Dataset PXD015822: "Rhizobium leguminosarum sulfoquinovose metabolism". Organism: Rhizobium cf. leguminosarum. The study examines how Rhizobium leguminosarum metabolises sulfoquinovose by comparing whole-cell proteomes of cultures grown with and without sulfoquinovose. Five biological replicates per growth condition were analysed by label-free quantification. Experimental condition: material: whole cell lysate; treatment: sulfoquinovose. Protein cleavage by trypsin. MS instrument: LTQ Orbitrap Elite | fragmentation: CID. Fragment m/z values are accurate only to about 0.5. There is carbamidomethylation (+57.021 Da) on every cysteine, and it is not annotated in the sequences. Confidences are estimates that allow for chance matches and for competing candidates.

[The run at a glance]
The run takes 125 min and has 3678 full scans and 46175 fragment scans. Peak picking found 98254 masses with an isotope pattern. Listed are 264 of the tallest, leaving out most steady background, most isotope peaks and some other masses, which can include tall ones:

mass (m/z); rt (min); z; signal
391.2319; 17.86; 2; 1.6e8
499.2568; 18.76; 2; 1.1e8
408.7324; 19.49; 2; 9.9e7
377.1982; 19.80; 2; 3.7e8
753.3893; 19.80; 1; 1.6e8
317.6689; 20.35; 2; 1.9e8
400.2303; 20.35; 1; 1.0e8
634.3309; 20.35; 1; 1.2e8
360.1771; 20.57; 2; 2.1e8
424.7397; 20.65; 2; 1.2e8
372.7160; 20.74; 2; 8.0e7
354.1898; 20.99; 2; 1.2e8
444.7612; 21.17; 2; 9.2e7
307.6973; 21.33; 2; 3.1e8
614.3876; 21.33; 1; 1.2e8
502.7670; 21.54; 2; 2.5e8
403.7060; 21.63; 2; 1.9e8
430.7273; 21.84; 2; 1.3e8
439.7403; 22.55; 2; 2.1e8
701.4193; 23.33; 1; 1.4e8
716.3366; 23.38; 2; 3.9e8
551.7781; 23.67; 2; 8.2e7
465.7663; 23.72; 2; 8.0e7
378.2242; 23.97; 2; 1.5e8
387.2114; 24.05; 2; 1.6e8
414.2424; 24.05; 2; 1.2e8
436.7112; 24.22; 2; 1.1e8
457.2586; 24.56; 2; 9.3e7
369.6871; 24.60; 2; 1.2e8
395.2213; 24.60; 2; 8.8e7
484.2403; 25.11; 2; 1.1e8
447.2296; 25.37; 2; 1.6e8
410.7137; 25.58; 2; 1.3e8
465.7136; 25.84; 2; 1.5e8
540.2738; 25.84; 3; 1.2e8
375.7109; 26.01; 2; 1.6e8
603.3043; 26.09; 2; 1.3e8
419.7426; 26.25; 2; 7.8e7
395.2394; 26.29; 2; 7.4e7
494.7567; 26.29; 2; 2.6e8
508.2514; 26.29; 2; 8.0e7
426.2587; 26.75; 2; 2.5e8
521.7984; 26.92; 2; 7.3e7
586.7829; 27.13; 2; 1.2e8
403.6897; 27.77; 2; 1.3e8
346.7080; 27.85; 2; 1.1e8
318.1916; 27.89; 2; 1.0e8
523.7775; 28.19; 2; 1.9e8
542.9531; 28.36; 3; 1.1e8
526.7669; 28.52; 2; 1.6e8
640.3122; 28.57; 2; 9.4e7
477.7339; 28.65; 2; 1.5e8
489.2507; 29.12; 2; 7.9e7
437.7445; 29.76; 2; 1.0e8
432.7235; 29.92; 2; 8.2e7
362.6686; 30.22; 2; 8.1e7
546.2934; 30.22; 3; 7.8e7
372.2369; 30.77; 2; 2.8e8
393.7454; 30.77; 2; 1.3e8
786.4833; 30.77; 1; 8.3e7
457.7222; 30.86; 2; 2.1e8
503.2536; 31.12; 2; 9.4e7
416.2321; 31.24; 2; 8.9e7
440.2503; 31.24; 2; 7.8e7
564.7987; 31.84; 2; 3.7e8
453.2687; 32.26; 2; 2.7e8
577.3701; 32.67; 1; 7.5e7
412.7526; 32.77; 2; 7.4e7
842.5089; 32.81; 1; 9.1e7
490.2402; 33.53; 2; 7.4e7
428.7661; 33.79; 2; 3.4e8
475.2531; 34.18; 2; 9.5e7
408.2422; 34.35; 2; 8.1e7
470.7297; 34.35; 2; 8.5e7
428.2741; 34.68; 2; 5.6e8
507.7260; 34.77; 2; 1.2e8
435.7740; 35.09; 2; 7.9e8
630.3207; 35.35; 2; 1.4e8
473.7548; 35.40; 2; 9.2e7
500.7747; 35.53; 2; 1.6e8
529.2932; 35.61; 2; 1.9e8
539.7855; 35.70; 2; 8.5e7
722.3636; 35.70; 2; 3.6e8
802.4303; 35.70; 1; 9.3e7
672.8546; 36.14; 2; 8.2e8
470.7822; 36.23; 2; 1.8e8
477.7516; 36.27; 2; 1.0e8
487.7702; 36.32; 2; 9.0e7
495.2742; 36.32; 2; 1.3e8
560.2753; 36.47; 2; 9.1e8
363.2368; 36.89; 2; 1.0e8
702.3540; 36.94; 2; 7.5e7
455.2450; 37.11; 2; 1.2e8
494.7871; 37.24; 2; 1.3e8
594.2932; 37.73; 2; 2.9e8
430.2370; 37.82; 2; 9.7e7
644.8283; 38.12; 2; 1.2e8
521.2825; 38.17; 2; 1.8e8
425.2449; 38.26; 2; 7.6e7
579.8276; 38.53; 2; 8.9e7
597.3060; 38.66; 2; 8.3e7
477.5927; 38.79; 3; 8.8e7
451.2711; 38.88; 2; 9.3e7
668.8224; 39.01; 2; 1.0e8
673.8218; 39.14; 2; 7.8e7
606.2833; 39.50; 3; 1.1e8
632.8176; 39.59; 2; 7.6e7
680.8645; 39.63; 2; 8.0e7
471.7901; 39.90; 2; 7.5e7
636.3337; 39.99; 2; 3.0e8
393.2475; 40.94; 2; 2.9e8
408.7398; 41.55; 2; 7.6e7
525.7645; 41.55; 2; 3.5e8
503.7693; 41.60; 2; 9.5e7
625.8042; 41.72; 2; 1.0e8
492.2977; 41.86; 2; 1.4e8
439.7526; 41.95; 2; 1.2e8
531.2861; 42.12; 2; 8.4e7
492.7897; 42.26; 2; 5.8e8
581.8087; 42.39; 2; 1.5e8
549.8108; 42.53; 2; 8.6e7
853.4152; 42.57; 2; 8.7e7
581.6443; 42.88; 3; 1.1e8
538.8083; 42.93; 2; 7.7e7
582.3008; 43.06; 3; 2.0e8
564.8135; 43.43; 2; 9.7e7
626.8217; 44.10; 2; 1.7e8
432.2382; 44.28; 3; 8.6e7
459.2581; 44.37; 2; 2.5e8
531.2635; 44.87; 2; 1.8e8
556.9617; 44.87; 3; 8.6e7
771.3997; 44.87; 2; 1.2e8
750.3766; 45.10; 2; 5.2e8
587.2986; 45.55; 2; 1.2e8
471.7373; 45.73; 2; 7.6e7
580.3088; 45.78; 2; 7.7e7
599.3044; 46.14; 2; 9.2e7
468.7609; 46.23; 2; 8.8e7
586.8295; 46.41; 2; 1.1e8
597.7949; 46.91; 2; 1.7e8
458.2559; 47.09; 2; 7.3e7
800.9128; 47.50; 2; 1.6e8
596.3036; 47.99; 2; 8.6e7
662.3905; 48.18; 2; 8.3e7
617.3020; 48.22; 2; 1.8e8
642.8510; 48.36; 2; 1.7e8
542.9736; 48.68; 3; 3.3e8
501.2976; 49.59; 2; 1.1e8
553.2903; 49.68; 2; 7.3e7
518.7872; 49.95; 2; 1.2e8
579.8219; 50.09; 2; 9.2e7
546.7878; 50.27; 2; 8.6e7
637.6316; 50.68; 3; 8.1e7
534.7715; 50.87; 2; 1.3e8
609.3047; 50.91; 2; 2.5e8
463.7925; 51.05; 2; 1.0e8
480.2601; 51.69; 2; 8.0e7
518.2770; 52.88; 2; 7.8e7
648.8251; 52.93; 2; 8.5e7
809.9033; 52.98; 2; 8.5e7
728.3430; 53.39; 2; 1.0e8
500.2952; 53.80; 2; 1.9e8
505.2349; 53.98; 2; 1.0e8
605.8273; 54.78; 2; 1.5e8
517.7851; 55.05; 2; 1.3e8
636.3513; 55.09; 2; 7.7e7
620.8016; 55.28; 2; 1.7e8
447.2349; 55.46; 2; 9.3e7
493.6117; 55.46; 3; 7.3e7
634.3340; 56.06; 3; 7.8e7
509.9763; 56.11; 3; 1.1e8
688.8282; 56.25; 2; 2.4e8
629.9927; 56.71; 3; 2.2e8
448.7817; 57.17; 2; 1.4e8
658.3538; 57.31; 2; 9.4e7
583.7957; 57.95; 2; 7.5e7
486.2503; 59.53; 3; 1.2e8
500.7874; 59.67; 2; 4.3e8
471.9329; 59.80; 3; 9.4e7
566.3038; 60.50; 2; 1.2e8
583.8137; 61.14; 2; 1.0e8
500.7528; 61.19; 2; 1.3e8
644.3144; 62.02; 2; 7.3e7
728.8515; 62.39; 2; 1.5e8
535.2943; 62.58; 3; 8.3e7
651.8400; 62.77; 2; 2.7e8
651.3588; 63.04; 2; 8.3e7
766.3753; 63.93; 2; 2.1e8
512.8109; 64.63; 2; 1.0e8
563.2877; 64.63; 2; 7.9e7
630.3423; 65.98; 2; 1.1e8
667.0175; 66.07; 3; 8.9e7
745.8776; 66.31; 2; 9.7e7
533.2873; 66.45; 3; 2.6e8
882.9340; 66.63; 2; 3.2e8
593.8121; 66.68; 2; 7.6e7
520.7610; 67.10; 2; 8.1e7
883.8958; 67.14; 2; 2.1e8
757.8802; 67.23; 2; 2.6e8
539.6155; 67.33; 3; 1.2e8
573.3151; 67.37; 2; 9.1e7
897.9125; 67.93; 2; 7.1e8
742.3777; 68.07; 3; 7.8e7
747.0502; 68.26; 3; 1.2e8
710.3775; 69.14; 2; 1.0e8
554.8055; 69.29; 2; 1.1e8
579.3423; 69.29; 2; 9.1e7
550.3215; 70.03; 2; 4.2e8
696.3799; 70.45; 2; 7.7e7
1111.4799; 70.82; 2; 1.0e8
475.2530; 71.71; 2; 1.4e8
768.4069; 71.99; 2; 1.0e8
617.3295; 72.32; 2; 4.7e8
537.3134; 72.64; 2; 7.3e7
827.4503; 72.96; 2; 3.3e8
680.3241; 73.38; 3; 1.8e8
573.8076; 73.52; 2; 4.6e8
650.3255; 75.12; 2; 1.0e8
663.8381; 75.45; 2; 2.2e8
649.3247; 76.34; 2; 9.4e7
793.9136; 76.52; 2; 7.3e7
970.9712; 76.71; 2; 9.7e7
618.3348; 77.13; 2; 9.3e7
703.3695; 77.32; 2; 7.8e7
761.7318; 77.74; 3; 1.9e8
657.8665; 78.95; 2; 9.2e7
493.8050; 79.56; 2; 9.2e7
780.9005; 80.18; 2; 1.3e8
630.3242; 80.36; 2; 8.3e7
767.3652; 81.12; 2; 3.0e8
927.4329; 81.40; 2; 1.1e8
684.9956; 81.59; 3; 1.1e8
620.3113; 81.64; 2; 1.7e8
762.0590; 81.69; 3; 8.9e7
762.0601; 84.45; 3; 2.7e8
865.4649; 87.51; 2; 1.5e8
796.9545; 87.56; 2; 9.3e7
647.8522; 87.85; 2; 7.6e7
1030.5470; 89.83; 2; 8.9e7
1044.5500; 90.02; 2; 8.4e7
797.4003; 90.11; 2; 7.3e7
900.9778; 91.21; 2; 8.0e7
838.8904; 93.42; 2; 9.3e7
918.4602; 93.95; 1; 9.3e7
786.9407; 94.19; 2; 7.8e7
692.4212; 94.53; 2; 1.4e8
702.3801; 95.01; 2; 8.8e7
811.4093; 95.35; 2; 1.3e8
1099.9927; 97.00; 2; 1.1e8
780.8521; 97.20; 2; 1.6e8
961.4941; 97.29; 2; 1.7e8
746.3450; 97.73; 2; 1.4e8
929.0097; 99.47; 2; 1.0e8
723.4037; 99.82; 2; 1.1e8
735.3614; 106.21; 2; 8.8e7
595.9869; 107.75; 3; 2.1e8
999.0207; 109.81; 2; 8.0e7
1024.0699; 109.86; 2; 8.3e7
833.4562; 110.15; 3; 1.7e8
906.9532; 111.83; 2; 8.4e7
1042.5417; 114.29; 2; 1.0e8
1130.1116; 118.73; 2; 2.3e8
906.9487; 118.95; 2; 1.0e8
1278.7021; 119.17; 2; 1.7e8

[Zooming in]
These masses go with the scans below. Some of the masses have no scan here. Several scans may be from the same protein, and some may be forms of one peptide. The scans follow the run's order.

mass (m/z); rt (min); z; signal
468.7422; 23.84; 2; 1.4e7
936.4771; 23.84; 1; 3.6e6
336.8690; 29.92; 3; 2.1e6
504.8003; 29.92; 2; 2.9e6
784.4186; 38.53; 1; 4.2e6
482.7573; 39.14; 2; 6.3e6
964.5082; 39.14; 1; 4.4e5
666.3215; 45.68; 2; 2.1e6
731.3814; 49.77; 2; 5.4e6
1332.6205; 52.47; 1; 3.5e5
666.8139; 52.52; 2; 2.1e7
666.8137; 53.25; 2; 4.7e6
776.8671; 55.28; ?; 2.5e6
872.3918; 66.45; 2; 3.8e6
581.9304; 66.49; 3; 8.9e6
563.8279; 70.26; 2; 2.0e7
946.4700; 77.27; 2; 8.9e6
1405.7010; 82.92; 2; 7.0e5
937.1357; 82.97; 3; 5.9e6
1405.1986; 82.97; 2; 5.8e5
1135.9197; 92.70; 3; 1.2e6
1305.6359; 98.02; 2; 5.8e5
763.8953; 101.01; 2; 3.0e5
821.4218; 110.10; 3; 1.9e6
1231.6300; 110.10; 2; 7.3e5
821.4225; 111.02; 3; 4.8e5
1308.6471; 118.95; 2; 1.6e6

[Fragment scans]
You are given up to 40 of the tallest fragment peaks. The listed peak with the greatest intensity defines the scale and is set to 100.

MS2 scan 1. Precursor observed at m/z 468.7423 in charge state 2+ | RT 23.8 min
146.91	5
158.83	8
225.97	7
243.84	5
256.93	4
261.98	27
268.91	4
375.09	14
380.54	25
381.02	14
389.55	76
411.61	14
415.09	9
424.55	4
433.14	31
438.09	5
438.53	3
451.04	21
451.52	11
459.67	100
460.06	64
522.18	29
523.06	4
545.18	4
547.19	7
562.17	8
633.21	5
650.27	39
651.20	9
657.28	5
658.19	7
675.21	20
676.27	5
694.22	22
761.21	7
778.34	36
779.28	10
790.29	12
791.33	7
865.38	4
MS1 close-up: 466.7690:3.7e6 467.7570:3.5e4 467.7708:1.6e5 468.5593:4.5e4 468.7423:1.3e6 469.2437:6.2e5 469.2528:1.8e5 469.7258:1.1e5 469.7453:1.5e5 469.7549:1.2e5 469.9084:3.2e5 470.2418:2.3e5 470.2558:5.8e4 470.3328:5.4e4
Matched peaks: 146.91 (y(1)); 261.98 (y(2)); 375.09 (y(3)); 522.18 (y(4)); 650.27 (y(5)); 778.34 (y(6)); 389.55 (y(6) 2+); 865.38 (y(7)); 433.14 (y(7) 2+); 158.83 (b(2)); 415.09 (b(4)); 562.17 (b(5)); 675.21 (b(6)); 790.29 (b(7)); 633.21 (y(5)-NH3); 761.21 (y(6)-NH3); 268.91 (b(3)-H2O); 545.18 (b(5)-NH3); 657.28 (b(6)-H2O); 658.19 (b(6)-NH3); 459.67 (prec-H2O 2+); 523.06 (y(4) 13C); 651.20 (y(5) 13C); 676.27 (b(6) 13C); 779.28 (y(6) 13C); 791.33 (b(7) 13C)
Rank 1: ASQQFLDK
Confidence in the match: 99%
Protein: Putrescine-binding periplasmic protein (A4U53_28995, A0A179BHP5, Rhizobium leguminosarum)

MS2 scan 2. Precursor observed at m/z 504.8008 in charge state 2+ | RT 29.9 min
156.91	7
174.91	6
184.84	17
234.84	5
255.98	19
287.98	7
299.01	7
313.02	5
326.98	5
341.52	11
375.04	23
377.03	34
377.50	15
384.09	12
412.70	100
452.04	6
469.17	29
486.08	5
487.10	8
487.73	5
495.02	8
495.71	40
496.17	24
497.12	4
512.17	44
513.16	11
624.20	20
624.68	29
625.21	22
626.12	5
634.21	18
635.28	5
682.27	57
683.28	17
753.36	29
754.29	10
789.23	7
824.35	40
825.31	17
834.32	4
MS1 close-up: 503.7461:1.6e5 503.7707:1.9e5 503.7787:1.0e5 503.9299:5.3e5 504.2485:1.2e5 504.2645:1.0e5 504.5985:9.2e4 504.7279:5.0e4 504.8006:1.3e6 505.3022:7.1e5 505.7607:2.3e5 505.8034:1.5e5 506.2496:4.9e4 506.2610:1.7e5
Matched peaks: 174.91 (y(1)); 287.98 (y(2)); 375.04 (y(3)); 512.17 (y(4)); 625.21 (y(5)); 313.02 (y(5) 2+); 682.27 (y(6)); 341.52 (y(6) 2+); 753.36 (y(7)); 377.03 (y(7) 2+); 824.35 (y(8)); 412.70 (y(8) 2+); 255.98 (b(3)); 326.98 (b(4)); 384.09 (b(5)); 634.21 (b(7)); 834.32 (b(9)); 299.01 (a(4)); 469.17 (y(9) 2+ or a(6)); 495.71 (prec-H2O 2+); 513.16 (y(4) 13C); 626.12 (y(5) 13C); 635.28 (b(7) 13C); 683.28 (y(6) 13C); 754.29 (y(7) 13C); 825.31 (y(8) 13C)
Rank 1: ALAAGLHSLR
Confidence in the match: 99%
Protein: 2-keto-4-pentenoate hydratase (HLI17_01685, A0A7Y2R0B2, Rhizobium laguerreae)

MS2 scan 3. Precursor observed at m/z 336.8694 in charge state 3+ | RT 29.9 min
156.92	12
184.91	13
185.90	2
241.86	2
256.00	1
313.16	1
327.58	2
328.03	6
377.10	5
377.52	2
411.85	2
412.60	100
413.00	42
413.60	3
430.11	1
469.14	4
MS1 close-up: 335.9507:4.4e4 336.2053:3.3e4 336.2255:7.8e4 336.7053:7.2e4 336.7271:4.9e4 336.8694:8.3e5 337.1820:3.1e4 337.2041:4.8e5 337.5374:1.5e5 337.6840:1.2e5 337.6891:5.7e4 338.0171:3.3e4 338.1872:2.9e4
Matched peaks: 377.10 (y(7) 2+); 412.60 (y(8) 2+); 469.14 (y(9) 2+); 184.91 (b(2)); 156.92 (a(2) or y(1)-H2O)
Rank 1: ALAAGLHSLR
Confidence in the match: 99%
Protein: 2-keto-4-pentenoate hydratase (HLI17_01685, A0A7Y2R0B2, Rhizobium laguerreae)

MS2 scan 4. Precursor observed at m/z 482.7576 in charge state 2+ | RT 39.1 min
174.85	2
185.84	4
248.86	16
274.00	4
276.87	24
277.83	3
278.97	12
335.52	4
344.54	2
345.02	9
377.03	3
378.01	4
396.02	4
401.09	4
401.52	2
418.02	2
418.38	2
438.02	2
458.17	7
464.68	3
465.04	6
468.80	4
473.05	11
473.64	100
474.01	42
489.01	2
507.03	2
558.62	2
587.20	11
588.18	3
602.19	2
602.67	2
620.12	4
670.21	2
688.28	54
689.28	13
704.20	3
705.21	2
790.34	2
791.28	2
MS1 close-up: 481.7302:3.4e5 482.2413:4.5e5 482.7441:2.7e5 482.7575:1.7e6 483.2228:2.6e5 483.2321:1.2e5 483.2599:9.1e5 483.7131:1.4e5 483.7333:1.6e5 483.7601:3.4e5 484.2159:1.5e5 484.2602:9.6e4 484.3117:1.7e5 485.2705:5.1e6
Matched peaks: 274.00 (y(2)); 345.02 (y(3)); 458.17 (y(4)); 587.20 (y(5)); 688.28 (y(6)); 276.87 (b(2)); 378.01 (b(3)); 507.03 (b(4)); 620.12 (b(5)); 790.34 (b(7)); 670.21 (y(6)-H2O); 489.01 (b(4)-H2O); 602.19 (b(5)-H2O); 248.86 (a(2)); 473.64 (prec-H2O 2+); 588.18 (y(5) 13C); 689.28 (y(6) 13C)
Rank 1: FETEIAVR
Confidence in the match: 99%
Protein: 2-keto-4-pentenoate hydratase (HLI17_01685, A0A7Y2R0B2, Rhizobium laguerreae)

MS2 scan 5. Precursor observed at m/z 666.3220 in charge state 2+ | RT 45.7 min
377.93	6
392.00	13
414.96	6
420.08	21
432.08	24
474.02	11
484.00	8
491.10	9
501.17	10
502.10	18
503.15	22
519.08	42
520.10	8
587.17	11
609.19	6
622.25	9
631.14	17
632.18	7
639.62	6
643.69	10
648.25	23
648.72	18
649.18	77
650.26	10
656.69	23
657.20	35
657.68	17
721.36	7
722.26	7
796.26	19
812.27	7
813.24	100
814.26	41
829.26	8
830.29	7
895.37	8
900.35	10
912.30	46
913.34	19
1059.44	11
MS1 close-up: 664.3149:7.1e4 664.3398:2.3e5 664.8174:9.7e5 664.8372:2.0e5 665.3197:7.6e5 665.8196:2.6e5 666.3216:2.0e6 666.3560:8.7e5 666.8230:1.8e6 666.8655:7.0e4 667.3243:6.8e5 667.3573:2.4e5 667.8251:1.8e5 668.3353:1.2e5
Matched peaks: 432.08 (y(4)); 503.15 (y(5)); 813.24 (y(7)); 912.30 (y(8)); 1059.44 (y(9)); 587.17 (y(10) 2+); 420.08 (b(4)); 519.08 (b(5)); 829.26 (b(7)); 900.35 (b(8)); 796.26 (y(7)-NH3); 895.37 (y(8)-NH3); 501.17 (b(5)-H2O); 502.10 (b(5)-NH3); 648.25 (b(6)-H2O); 812.27 (b(7)-NH3); 392.00 (a(4)); 491.10 (a(5)); 649.18 (b(6)-NH3 or y(6)-NH3); 657.20 (prec-H2O 2+); 520.10 (b(5) 13C); 814.26 (y(7) 13C); 913.34 (y(8) 13C)
Rank 1: ASNFVFYANGNK
Confidence in the match: 99%
Protein: Putrescine-binding periplasmic protein (A4U53_28995, A0A179BHP5, Rhizobium leguminosarum)

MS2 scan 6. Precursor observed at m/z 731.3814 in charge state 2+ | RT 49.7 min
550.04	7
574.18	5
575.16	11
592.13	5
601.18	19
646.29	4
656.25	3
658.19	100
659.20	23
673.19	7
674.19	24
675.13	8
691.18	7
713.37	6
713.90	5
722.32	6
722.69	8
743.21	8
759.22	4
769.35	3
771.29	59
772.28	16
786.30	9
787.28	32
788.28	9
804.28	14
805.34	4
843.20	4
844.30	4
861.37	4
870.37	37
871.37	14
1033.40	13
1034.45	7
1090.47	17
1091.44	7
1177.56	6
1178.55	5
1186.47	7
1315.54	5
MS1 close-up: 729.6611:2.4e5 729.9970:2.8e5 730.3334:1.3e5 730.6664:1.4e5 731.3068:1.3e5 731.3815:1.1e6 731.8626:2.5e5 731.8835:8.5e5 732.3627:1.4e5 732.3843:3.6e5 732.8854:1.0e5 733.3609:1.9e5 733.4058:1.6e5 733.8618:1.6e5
Matched peaks: 601.18 (y(5)); 658.19 (y(6)); 771.29 (y(7)); 870.37 (y(8)); 1033.40 (y(9)); 1090.47 (y(10)); 1177.56 (y(11)); 646.29 (y(12) 2+); 592.13 (b(6)); 691.18 (b(7)); 804.28 (b(8)); 861.37 (b(9)); 1186.47 (b(12)); 1315.54 (b(13)); 574.18 (b(6)-H2O); 575.16 (b(6)-NH3); 673.19 (b(7)-H2O); 674.19 (b(7)-NH3); 786.30 (b(8)-H2O); 787.28 (b(8)-NH3); 844.30 (b(9)-NH3); 722.32 (prec-H2O 2+); 659.20 (y(6) 13C); 675.13 (b(7)-NH3 13C); 772.28 (y(7) 13C); 788.28 (b(8)-NH3 13C); 805.34 (b(8) 13C); 871.37 (y(8) 13C); 1034.45 (y(9) 13C); 1091.44 (y(10) 13C); 1178.55 (y(11) 13C)
Rank 1: LGNSGYVLGPEVEK
Confidence in the match: 99%
Protein: 2-keto-4-pentenoate hydratase (HLI17_01685, A0A7Y2R0B2, Rhizobium laguerreae)

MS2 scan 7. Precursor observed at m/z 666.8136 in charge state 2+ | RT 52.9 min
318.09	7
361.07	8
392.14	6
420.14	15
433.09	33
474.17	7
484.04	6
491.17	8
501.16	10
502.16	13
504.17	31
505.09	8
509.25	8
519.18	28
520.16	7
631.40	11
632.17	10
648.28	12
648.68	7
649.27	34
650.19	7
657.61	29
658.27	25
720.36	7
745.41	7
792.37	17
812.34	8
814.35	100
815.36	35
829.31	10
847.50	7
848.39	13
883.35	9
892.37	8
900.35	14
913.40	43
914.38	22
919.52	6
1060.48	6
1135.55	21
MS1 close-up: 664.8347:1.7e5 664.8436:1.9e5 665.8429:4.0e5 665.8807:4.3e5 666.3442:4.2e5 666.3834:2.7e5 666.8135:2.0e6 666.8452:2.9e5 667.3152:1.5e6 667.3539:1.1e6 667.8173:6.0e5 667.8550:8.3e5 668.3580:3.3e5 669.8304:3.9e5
Against scan 5, the neutral mass is about 0.98 Da heavier. Shared peaks include that scan's b(4), b(5), b(7) and b(8).
Matched peaks: 318.09 (y(3)); 433.09 (y(4)); 504.17 (y(5)); 814.35 (y(7)); 913.40 (y(8)); 1060.48 (y(9)); 631.40 (y(11) 2+); 420.14 (b(4)); 519.18 (b(5)); 829.31 (b(7)); 900.35 (b(8)); 501.16 (b(5)-H2O); 502.16 (b(5)-NH3); 648.28 (b(6)-H2O); 649.27 (b(6)-NH3); 812.34 (b(7)-NH3); 883.35 (b(8)-NH3); 392.14 (a(4)); 491.17 (a(5)); 657.61 (prec-H2O 2+); 505.09 (y(5) 13C); 520.16 (b(5) 13C); 815.36 (y(7) 13C); 914.38 (y(8) 13C)
Rank 1: ASNFVFYAN(deam)GNK
Confidence in the match: 90%
Other possibilities: ASNFVFYANGN(deam)K - 5%
These differ only in where the modification sits.
Protein: Putrescine-binding periplasmic protein (A4U53_28995, A0A179BHP5, Rhizobium leguminosarum)

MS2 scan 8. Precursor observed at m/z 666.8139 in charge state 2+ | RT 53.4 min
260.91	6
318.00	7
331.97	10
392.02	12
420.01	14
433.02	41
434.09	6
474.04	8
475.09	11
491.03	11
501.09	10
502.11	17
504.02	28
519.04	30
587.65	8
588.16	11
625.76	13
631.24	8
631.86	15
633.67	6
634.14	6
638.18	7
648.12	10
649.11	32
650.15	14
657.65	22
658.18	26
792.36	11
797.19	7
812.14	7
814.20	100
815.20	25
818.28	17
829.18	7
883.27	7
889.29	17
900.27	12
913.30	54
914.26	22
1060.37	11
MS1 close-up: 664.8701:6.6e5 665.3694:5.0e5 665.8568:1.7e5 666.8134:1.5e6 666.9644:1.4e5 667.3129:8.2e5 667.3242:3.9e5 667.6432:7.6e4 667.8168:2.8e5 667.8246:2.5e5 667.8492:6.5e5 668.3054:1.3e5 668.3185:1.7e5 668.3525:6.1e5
Same precursor as scan 7. Recurring here: scan 7's b(8), y(3), y(4), y(5), y(7), y(8), y(9) and y(11) 2+.
Matched peaks: 260.91 (y(2)); 318.00 (y(3)); 433.02 (y(4)); 504.02 (y(5)); 814.20 (y(7)); 913.30 (y(8)); 1060.37 (y(9)); 588.16 (y(10) 2+); 631.24 (y(11) 2+); 420.01 (b(4)); 519.04 (b(5)); 829.18 (b(7)); 900.27 (b(8)); 797.19 (y(7)-NH3); 501.09 (b(5)-H2O); 502.11 (b(5)-NH3); 648.12 (b(6)-H2O); 649.11 (b(6)-NH3); 812.14 (b(7)-NH3); 883.27 (b(8)-NH3); 392.02 (a(4)); 491.03 (a(5)); 638.18 (a(6)); 657.65 (prec-H2O 2+); 434.09 (y(4) 13C); 815.20 (y(7) 13C); 914.26 (y(8) 13C)
Rank 1: ASNFVFYAN(deam)GNK
Confidence in the match: 90%
Other possibilities: ASNFVFYANGN(deam)K - 5%
These differ only in where the modification sits.
Protein: Putrescine-binding periplasmic protein (A4U53_28995, A0A179BHP5, Rhizobium leguminosarum)

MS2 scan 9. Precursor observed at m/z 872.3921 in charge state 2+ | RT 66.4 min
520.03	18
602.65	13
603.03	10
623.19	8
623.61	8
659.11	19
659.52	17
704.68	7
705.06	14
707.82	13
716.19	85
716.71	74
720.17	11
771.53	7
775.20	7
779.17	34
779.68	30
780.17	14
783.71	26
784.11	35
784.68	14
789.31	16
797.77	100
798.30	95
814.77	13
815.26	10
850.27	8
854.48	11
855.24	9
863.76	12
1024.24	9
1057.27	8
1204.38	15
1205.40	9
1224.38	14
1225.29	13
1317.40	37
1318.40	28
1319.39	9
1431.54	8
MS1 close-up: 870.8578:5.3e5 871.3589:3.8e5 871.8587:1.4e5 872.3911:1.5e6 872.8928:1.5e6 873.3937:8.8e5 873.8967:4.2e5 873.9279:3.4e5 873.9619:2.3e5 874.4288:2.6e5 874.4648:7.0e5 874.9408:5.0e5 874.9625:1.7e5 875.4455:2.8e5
Matched peaks: 1024.24 (y(8)); 1224.38 (y(10)); 779.17 (y(13) 2+); 814.77 (y(14) 2+); 520.03 (b(5)); 720.17 (b(7)); 1057.27 (b(10)); 1204.38 (b(11)); 602.65 (b(11) 2+); 1317.40 (b(12)); 1431.54 (b(13)); 716.19 (b(13) 2+); 797.77 (b(14) 2+); 1205.40 (b(11) 13C); 1225.29 (y(10) 13C); 1318.40 (b(12) 13C)
Rank 1: DAPHVAEAHEFINYM
Confidence in the match: 90%
Other possibilities: DAPHVAEAHEFLNYM - 5%
These differ only by I and L, which have the same mass.
Protein: Putrescine-binding periplasmic protein (A4U53_28995, A0A179BHP5, Rhizobium leguminosarum)

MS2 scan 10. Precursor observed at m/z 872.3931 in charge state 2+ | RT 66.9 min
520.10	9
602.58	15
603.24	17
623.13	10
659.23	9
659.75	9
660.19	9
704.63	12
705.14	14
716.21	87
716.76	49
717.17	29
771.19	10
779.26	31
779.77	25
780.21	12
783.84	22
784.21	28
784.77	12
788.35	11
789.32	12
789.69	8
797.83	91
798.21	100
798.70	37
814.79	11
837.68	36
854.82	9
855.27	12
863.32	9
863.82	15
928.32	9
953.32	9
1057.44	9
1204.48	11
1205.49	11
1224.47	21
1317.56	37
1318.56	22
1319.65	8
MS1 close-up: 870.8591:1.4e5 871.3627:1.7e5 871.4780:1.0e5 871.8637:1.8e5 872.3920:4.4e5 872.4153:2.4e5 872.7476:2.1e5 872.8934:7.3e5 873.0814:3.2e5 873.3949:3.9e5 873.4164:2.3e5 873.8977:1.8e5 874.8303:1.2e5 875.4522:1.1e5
The same precursor as scan 9. Shared peaks include scan 9's b(10), b(11), b(12), b(13) 2+, b(14) 2+, y(10), y(13) 2+ and y(14) 2+.
Matched peaks: 953.32 (y(7)); 1224.47 (y(10)); 779.26 (y(13) 2+); 814.79 (y(14) 2+); 520.10 (b(5)); 928.32 (b(9)); 1057.44 (b(10)); 1204.48 (b(11)); 1317.56 (b(12)); 716.21 (b(13) 2+); 797.83 (b(14) 2+); 789.69 (b(14)-NH3 2+); 863.32 (prec-H2O 2+); 1318.56 (b(12) 13C)
Rank 1: DAPHVAEAHEFINYM
Confidence in the match: 90%
Other possibilities: DAPHVAEAHEFLNYM - 5%
These differ only by I and L, which have the same mass.
Protein: Putrescine-binding periplasmic protein (A4U53_28995, A0A179BHP5, Rhizobium leguminosarum)

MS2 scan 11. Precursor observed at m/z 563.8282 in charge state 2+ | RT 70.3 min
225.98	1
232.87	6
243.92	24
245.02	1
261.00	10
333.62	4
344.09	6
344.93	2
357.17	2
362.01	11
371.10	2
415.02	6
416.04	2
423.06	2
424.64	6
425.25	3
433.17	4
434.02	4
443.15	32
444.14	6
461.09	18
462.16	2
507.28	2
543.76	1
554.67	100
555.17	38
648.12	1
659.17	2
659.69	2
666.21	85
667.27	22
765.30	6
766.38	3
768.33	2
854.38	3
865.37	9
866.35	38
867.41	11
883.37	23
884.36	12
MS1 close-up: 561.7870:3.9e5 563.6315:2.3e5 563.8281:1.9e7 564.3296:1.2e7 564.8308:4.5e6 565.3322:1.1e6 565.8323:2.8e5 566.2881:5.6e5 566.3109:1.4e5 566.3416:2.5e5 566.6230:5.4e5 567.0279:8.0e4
Matched peaks: 243.92 (y(2)); 666.21 (y(6)); 333.62 (y(6) 2+); 765.30 (y(7)); 866.35 (y(8)); 261.00 (b(2)); 362.01 (b(3)); 461.09 (b(4)); 768.33 (b(7)); 883.37 (b(8)); 225.98 (y(2)-H2O); 424.64 (y(8)-H2O 2+); 344.09 (b(3)-H2O); 443.15 (b(4)-H2O); 865.37 (b(8)-H2O); 433.17 (a(4)); 554.67 (prec-H2O 2+); 462.16 (b(4) 13C); 667.27 (y(6) 13C); 766.38 (y(7) 13C); 867.41 (y(8) 13C); 884.36 (b(8) 13C)
Rank 1: LFTVPPLDPK
Confidence in the match: 99%
Protein: Putrescine-binding periplasmic protein (A4U53_28995, A0A179BHP5, Rhizobium leguminosarum)

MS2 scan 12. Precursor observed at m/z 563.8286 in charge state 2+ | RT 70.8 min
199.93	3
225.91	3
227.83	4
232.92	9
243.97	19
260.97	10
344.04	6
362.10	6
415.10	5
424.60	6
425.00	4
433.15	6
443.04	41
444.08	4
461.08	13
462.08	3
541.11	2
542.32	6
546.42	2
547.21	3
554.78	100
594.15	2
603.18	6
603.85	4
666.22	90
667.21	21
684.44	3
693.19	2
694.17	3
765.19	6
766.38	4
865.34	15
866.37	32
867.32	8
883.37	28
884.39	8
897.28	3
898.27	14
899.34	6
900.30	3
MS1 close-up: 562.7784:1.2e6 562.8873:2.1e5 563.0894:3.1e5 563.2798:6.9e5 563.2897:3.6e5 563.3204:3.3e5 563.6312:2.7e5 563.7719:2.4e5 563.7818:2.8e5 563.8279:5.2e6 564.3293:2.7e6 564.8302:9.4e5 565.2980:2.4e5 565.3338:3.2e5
The same precursor as scan 11. Recurring here: that scan's b(2), b(3), b(4), b(8), y(2), y(6) and y(8).
Matched peaks: 243.97 (y(2)); 666.22 (y(6)); 866.37 (y(8)); 260.97 (b(2)); 362.10 (b(3)); 461.08 (b(4)); 883.37 (b(8)); 225.91 (y(2)-H2O); 344.04 (b(3)-H2O); 443.04 (b(4)-H2O); 865.34 (b(8)-H2O); 232.92 (a(2)); 433.15 (a(4)); 554.78 (prec-H2O 2+); 462.08 (b(4) 13C); 667.21 (y(6) 13C); 867.32 (y(8) 13C); 884.39 (b(8) 13C)
Rank 1: LFTVPPLDPK
Confidence in the match: 90%
Protein: Putrescine-binding periplasmic protein (A4U53_28995, A0A179BHP5, Rhizobium leguminosarum)

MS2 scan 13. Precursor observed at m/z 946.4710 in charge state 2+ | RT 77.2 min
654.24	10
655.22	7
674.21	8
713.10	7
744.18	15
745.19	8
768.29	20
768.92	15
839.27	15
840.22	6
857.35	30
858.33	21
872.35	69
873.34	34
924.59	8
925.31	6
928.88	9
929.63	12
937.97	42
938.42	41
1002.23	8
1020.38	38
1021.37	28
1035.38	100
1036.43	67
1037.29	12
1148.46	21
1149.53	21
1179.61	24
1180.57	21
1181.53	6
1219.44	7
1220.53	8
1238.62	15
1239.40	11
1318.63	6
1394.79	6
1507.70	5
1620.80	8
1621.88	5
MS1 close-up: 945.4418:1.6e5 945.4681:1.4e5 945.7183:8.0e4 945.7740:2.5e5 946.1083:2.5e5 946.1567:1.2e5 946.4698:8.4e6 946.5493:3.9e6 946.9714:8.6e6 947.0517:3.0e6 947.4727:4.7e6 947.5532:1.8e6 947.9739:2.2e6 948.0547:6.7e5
Matched peaks: 674.21 (y(6)); 872.35 (y(8)); 1035.38 (y(9)); 1148.46 (y(10)); 1219.44 (y(11)); 744.18 (b(7)); 857.35 (b(8)); 1020.38 (b(9)); 839.27 (b(8)-H2O); 938.42 (prec-NH3 2+); 745.19 (b(7) 13C); 840.22 (b(8)-H2O 13C); 858.33 (b(8) 13C); 873.34 (y(8) 13C); 1021.37 (b(9) 13C); 1036.43 (y(9) 13C)
Rank 1: EVLDDTAIYPTPEVMAK
Confidence in the match: 90%
Protein: Putrescine-binding periplasmic protein (A4U53_28995, A0A179BHP5, Rhizobium leguminosarum)

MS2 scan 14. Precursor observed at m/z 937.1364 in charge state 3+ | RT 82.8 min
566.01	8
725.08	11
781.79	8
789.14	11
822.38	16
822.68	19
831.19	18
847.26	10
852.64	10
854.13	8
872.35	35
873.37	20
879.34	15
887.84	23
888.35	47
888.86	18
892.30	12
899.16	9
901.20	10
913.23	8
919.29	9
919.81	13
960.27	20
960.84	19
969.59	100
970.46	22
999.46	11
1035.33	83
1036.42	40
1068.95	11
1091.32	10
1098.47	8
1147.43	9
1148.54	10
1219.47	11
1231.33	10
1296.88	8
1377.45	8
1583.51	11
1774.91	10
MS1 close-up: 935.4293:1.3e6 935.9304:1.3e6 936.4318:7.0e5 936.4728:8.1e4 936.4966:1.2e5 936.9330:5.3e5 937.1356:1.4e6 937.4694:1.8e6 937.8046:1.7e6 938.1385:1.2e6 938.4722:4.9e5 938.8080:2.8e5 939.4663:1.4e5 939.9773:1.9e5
Against scan 13, this peptide measures about 917.46 Da heavier. Shared peaks include that scan's y(8), y(9), y(10) and y(11). Shifted by that mass: scan 13's b(8) to 1774.91 (b(16) here).
Matched peaks: 872.35 (y(8)); 1035.33 (y(9)); 1148.54 (y(10)); 1219.47 (y(11)); 913.23 (y(24) 3+); 831.19 (b(15) 2+); 1774.91 (b(16)); 888.35 (b(16) 2+); 969.59 (b(17) 2+); 1068.95 (b(19) 2+); 1231.33 (b(22) 2+); 1296.88 (b(23) 2+); 566.01 (y(10)-H2O 2+); 901.20 (b(8)-NH3); 822.38 (b(15)-H2O 2+); 960.27 (b(17)-H2O 2+); 879.34 (b(16)-NH3 2+ or b(16)-H2O 2+); 873.37 (y(8) 13C); 1036.42 (y(9) 13C)
Rank 1: ASQQFLDKEVLDDTAIYPTPEVMAK
Confidence in the match: 90%
Protein: Putrescine-binding periplasmic protein (A4U53_28995, A0A179BHP5, Rhizobium leguminosarum)

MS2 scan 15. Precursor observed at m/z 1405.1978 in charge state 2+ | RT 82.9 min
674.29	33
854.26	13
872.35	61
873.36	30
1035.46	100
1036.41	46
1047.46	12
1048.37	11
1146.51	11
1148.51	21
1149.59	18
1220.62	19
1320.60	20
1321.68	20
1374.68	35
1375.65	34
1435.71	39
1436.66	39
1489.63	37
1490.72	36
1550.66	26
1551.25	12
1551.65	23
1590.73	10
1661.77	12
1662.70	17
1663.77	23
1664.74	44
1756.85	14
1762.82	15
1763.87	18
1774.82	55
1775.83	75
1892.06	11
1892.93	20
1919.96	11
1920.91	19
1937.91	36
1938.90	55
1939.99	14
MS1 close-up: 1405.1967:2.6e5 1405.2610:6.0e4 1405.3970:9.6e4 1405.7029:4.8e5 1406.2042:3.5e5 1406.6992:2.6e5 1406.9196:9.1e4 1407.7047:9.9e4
The same neutral mass as scan 14, in a different charge state and at about the same time. Shared peaks include that scan's b(16), y(8), y(9) and y(10).
Matched peaks: 674.29 (y(6)); 872.35 (y(8)); 1035.46 (y(9)); 1148.51 (y(10)); 1320.60 (y(12)); 1435.71 (y(13)); 1550.66 (y(14)); 1663.77 (y(15)); 1762.82 (y(16)); 1892.06 (y(17)); 1047.46 (b(9)); 1146.51 (b(10)); 1374.68 (b(12)); 1489.63 (b(13)); 1590.73 (b(14)); 1661.77 (b(15)); 1774.82 (b(16)); 1937.91 (b(17)); 1756.85 (b(16)-H2O); 1919.96 (b(17)-H2O); 1920.91 (b(17)-NH3); 873.36 (y(8) 13C); 1036.41 (y(9) 13C); 1149.59 (y(10) 13C); 1321.68 (y(12) 13C); 1375.65 (b(12) 13C); 1436.66 (y(13) 13C); 1490.72 (b(13) 13C); 1763.87 (y(16) 13C)
Rank 1: ASQQFLDKEVLDDTAIYPTPEVMAK
Confidence in the match: 90%
Protein: Putrescine-binding periplasmic protein (A4U53_28995, A0A179BHP5, Rhizobium leguminosarum)

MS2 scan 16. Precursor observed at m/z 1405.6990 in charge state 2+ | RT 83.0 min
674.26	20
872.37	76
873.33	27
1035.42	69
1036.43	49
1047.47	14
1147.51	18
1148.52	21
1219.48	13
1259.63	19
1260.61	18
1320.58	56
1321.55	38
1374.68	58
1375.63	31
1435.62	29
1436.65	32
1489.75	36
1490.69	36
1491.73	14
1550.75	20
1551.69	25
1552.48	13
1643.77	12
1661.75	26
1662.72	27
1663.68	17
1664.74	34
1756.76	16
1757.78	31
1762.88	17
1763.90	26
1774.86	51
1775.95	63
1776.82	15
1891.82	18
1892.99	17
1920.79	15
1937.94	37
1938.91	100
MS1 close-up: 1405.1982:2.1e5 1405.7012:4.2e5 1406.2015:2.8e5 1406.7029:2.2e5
Matched peaks: 674.26 (y(6)); 872.37 (y(8)); 1035.42 (y(9)); 1148.52 (y(10)); 1219.48 (y(11)); 1320.58 (y(12)); 1435.62 (y(13)); 1550.75 (y(14)); 1762.88 (y(16)); 1891.82 (y(17)); 1047.47 (b(9)); 1259.63 (b(11)); 1374.68 (b(12)); 1489.75 (b(13)); 1661.75 (b(15)); 1774.86 (b(16)); 1937.94 (b(17)); 1643.77 (b(15)-H2O); 1756.76 (b(16)-H2O); 1757.78 (b(16)-NH3); 1920.79 (b(17)-NH3); 873.33 (y(8) 13C); 1036.43 (y(9) 13C); 1260.61 (b(11) 13C); 1321.55 (y(12) 13C); 1375.63 (b(12) 13C); 1436.65 (y(13) 13C); 1490.69 (b(13) 13C); 1662.72 (b(15) 13C); 1775.95 (b(16) 13C); 1892.99 (y(17) 13C)
Rank 1: ASQQFLDKEVLDDTAIYPTPEVMAK with an M+1 precursor
Confidence in the match: 90%
Protein: Putrescine-binding periplasmic protein (A4U53_28995, A0A179BHP5, Rhizobium leguminosarum)

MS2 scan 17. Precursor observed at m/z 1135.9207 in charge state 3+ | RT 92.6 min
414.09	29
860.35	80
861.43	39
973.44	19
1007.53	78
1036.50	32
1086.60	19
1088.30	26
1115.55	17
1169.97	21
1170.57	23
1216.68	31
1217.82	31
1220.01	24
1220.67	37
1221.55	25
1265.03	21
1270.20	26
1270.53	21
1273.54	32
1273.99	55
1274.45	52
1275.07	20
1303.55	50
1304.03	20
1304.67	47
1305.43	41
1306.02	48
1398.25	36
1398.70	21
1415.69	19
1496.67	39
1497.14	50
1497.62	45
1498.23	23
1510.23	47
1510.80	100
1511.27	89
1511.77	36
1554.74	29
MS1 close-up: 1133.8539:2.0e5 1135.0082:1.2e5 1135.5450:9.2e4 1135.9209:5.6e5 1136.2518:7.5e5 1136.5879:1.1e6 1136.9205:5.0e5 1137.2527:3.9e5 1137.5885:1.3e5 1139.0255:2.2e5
Matched peaks: 414.09 (y(4)); 860.35 (y(7)); 973.44 (y(8)); 1088.30 (y(9)); 1216.68 (y(11)); 1303.55 (y(12)); 1169.97 (y(22) 2+); 1220.01 (y(23) 2+); 1510.23 (y(29) 2+); 1007.53 (y(29) 3+); 1273.99 (b(26) 2+); 1415.69 (b(28) 2+); 1497.14 (b(29) 2+); 1086.60 (b(22)-H2O 2+); 1036.50 (y(19) 2+ or y(30) 3+); 1115.55 (b(23)-NH3 2+ or b(23)-H2O 2+); 1265.03 (b(26)-NH3 2+ or b(26)-H2O 2+); 861.43 (y(7) 13C)
Rank 1: VTVSPQGQAVTGPLHPYAEAVSGADIPWYPGLK
Confidence in the match: 75%
Other possibilities: VTVSPQGQAVTAPLHPYAEGVSGADIPWYPGLK - 10%
More than one peptide fits the precursor and some of the fragments.
Protein: 2-keto-4-pentenoate hydratase (HLI17_01685, A0A7Y2R0B2, Rhizobium laguerreae), if the peptide is right

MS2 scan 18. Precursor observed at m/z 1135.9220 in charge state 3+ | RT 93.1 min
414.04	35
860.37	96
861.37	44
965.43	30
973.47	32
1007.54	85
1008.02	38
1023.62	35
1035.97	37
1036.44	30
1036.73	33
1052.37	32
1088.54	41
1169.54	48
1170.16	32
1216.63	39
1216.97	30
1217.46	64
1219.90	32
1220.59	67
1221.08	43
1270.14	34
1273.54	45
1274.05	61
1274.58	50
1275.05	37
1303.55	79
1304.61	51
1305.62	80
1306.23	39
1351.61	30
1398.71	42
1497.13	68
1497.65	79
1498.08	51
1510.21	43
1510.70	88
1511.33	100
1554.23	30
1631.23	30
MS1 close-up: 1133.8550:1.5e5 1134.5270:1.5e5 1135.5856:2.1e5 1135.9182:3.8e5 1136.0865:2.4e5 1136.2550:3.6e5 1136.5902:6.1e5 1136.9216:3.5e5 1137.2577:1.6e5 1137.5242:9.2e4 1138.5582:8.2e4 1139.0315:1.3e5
Matched peaks: 414.04 (y(4)); 860.37 (y(7)); 973.47 (y(8)); 1088.54 (y(9)); 1216.63 (y(11)); 1303.55 (y(12)); 1035.97 (y(19) 2+); 1169.54 (y(22) 2+); 1220.59 (y(23) 2+); 1270.14 (y(24) 2+); 1305.62 (y(25) 2+); 1510.70 (y(29) 2+); 1554.23 (y(30) 2+); 1052.37 (b(21) 2+); 1217.46 (b(25) 2+); 1274.05 (b(26) 2+); 1497.13 (b(29) 2+); 861.37 (y(7) 13C); 1304.61 (y(12) 13C)
Rank 1: VTVSPQGQAVTGPLHPYAEAVSGADIPWYPGLK
Confidence in the match: 85%
Other possibilities: anything else - 15%
Protein: 2-keto-4-pentenoate hydratase (HLI17_01685, A0A7Y2R0B2, Rhizobium laguerreae)

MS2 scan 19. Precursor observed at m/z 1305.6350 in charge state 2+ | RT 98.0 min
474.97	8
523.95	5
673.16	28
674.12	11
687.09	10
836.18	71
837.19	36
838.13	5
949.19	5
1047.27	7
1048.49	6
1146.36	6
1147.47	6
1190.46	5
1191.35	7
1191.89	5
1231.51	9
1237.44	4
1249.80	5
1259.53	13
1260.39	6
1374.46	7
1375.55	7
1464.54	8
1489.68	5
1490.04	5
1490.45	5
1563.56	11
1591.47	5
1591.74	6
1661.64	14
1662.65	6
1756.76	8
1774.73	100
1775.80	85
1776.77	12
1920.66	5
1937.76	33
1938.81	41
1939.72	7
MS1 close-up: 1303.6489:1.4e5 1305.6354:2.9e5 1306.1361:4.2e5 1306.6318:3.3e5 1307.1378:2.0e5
Against scan 15, the neutral mass is about 199.13 Da lighter. The peaks in common include scan 15's b(9), b(10), b(12), b(13), b(15), b(16) and b(17). Moved by the same mass: scan 15's y(6) to 474.97 (y(4) here), y(8) to 673.16 (y(6) here), y(9) to 836.18 (y(7) here), y(10) to 949.19 (y(8) here), y(15) to 1464.54 (y(13) here).
Matched peaks: 474.97 (y(4)); 673.16 (y(6)); 836.18 (y(7)); 949.19 (y(8)); 1464.54 (y(13)); 1563.56 (y(14)); 1047.27 (b(9)); 1146.36 (b(10)); 1259.53 (b(11)); 1374.46 (b(12)); 1489.68 (b(13)); 1661.64 (b(15)); 1774.73 (b(16)); 1937.76 (b(17)); 1756.76 (b(16)-H2O); 1920.66 (b(17)-NH3); 1231.51 (a(11)); 674.12 (y(6) 13C); 837.19 (y(7) 13C); 1147.47 (b(10) 13C); 1260.39 (b(11) 13C); 1375.55 (b(12) 13C); 1662.65 (b(15) 13C); 1775.80 (b(16) 13C); 1938.81 (b(17) 13C)
Rank 1: ASQQFLDKEVLDDTAIYPTPEVM
Confidence in the match: 90%
Protein: Putrescine-binding periplasmic protein (A4U53_28995, A0A179BHP5, Rhizobium leguminosarum)

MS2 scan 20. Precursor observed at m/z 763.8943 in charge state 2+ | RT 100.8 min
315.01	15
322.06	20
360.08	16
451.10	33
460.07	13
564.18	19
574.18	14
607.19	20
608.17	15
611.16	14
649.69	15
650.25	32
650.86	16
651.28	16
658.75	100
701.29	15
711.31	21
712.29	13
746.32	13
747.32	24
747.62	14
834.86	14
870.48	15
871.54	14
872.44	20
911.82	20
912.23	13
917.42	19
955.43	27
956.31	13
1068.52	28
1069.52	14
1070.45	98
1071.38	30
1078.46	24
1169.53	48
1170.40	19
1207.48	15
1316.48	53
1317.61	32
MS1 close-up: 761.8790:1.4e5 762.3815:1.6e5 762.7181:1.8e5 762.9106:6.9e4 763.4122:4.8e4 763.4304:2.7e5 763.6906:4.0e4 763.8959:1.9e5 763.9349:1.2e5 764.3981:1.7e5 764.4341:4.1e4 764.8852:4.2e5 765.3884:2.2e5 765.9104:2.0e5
Matched peaks: 607.19 (y(5)); 460.07 (b(5) or y(4))
Rank 1: ESGSVSFLLFVADR
Confidence in the match: 30%
Other possibilities: anything else - 70%
Protein: a variant or close relative of 2-keto-4-pentenoate hydratase (HLI17_01685, A0A7Y2R0B2, Rhizobium laguerreae), if the peptide is right

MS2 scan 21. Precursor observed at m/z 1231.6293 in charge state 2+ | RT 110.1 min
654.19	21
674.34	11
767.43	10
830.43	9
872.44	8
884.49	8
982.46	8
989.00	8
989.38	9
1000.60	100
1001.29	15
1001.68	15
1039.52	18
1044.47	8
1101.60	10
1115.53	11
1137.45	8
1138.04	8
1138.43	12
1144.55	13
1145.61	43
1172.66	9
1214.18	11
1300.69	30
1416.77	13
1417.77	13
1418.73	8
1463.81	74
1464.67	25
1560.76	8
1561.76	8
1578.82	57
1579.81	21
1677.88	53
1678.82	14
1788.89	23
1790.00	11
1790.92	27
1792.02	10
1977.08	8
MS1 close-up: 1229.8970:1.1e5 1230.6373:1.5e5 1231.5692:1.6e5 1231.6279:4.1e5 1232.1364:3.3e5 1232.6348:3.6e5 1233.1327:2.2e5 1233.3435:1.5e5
Matched peaks: 674.34 (y(6)); 830.43 (y(7)); 1000.60 (y(9)); 1115.53 (y(10)); 1300.69 (y(12)); 1463.81 (y(13)); 1578.82 (y(14)); 1677.88 (y(15)); 1790.92 (y(16)); 1977.08 (y(17)); 989.00 (y(17) 2+); 1039.52 (y(18) 2+); 1145.61 (y(20) 2+); 884.49 (b(8)); 1788.89 (b(16)); 1560.76 (y(14)-H2O); 654.19 (b(6)-H2O); 767.43 (b(7)-H2O); 1144.55 (b(10)-H2O); 982.46 (b(9)-NH3 or y(9)-H2O); 1464.67 (y(13) 13C); 1579.81 (y(14) 13C); 1678.82 (y(15) 13C); 1790.00 (b(16) 13C); 1792.02 (y(16) 13C)
Rank 1: GDVLTWLVDYANDGLRPETSLK
Confidence in the match: 99%
Protein: 2-keto-4-pentenoate hydratase (HLI17_01685, A0A7Y2R0B2, Rhizobium laguerreae)

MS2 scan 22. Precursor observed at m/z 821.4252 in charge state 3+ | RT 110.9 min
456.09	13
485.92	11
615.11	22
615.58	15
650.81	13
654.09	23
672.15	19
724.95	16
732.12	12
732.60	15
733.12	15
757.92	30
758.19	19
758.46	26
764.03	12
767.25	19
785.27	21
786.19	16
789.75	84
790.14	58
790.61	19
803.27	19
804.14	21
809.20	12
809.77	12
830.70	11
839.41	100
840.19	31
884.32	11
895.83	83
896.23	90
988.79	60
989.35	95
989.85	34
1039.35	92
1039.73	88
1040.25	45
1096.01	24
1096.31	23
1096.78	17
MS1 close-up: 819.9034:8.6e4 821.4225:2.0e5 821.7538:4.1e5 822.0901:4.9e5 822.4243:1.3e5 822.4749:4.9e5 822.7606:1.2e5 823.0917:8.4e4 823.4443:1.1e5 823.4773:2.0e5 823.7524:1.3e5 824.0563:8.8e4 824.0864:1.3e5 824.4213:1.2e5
Same neutral mass as scan 21, in a different charge state. Recurring here: that scan's b(8), y(17) 2+ and y(18) 2+.
Matched peaks: 615.58 (y(11) 2+); 650.81 (y(12) 2+); 732.60 (y(13) 2+); 789.75 (y(14) 2+); 839.41 (y(15) 2+); 896.23 (y(16) 2+); 989.35 (y(17) 2+); 1039.35 (y(18) 2+); 1096.01 (y(19) 2+); 672.15 (b(6)); 785.27 (b(7)); 884.32 (b(8)); 732.12 (b(13) 2+); 830.70 (y(7) or y(15)-H2O 2+)
Rank 1: GDVLTWLVDYANDGLRPETSLK
Confidence in the match: 90%
Protein: 2-keto-4-pentenoate hydratase (HLI17_01685, A0A7Y2R0B2, Rhizobium laguerreae)

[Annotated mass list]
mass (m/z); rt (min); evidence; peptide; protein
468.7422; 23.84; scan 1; ASQQFLDK; Putrescine-binding periplasmic protein (A0A179BHP5)
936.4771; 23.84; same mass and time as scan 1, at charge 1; ASQQFLDK; Putrescine-binding periplasmic protein (A0A179BHP5)
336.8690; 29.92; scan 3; ALAAGLHSLR; 2-keto-4-pentenoate hydratase (A0A7Y2R0B2)
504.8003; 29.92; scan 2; ALAAGLHSLR; 2-keto-4-pentenoate hydratase (A0A7Y2R0B2)
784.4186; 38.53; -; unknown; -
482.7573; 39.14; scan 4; FETEIAVR; 2-keto-4-pentenoate hydratase (A0A7Y2R0B2)
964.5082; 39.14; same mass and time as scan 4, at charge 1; FETEIAVR; 2-keto-4-pentenoate hydratase (A0A7Y2R0B2)
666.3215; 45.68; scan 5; ASNFVFYANGNK; Putrescine-binding periplasmic protein (A0A179BHP5)
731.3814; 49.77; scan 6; LGNSGYVLGPEVEK; 2-keto-4-pentenoate hydratase (A0A7Y2R0B2)
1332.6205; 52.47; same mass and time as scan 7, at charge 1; ASNFVFYAN(deam)GNK (site uncertain); Putrescine-binding periplasmic protein (A0A179BHP5)
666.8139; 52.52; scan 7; ASNFVFYAN(deam)GNK (site uncertain); Putrescine-binding periplasmic protein (A0A179BHP5)
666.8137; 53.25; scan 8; ASNFVFYAN(deam)GNK (site uncertain); Putrescine-binding periplasmic protein (A0A179BHP5)
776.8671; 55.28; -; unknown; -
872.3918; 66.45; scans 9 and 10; DAPHVAEAHEFINYM; Putrescine-binding periplasmic protein (A0A179BHP5)
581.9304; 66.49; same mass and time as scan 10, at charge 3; DAPHVAEAHEFINYM; Putrescine-binding periplasmic protein (A0A179BHP5)
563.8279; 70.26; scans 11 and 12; LFTVPPLDPK; Putrescine-binding periplasmic protein (A0A179BHP5)
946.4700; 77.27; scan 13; EVLDDTAIYPTPEVMAK; Putrescine-binding periplasmic protein (A0A179BHP5)
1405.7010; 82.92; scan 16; ASQQFLDKEVLDDTAIYPTPEVMAK with an M+1 precursor; Putrescine-binding periplasmic protein (A0A179BHP5)
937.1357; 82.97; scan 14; ASQQFLDKEVLDDTAIYPTPEVMAK; Putrescine-binding periplasmic protein (A0A179BHP5)
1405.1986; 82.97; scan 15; ASQQFLDKEVLDDTAIYPTPEVMAK; Putrescine-binding periplasmic protein (A0A179BHP5)
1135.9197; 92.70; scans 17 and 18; VTVSPQGQAVTGPLHPYAEAVSGADIPWYPGLK; 2-keto-4-pentenoate hydratase (A0A7Y2R0B2)
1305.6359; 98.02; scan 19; ASQQFLDKEVLDDTAIYPTPEVM; Putrescine-binding periplasmic protein (A0A179BHP5)
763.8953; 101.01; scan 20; ESGSVSFLLFVADR (only a guess); a variant or close relative of 2-keto-4-pentenoate hydratase (A0A7Y2R0B2), if the peptide is right
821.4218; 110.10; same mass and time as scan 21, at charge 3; GDVLTWLVDYANDGLRPETSLK; 2-keto-4-pentenoate hydratase (A0A7Y2R0B2)
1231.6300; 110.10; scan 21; GDVLTWLVDYANDGLRPETSLK; 2-keto-4-pentenoate hydratase (A0A7Y2R0B2)
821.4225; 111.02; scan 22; GDVLTWLVDYANDGLRPETSLK; 2-keto-4-pentenoate hydratase (A0A7Y2R0B2)
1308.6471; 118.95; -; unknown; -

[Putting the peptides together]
- Scans 1, 5, 7, 8, 9, 10, 11, 12, 13, 14, 15, 16 and 19: 7 peptides of Putrescine-binding periplasmic protein (A4U53_28995, A0A179BHP5, Rhizobium leguminosarum). These scans cover residues 280-294 and 303-349 of its 365 residues.
- Scans 2, 3, 4, 6, 18, 21 and 22: 5 peptides of 2-keto-4-pentenoate hydratase (HLI17_01685, A0A7Y2R0B2, Rhizobium laguerreae). These scans cover residues 9-18, 58-98, 150-163 and 193-214 of its 252 residues. Scans 17 and 20 may belong here too.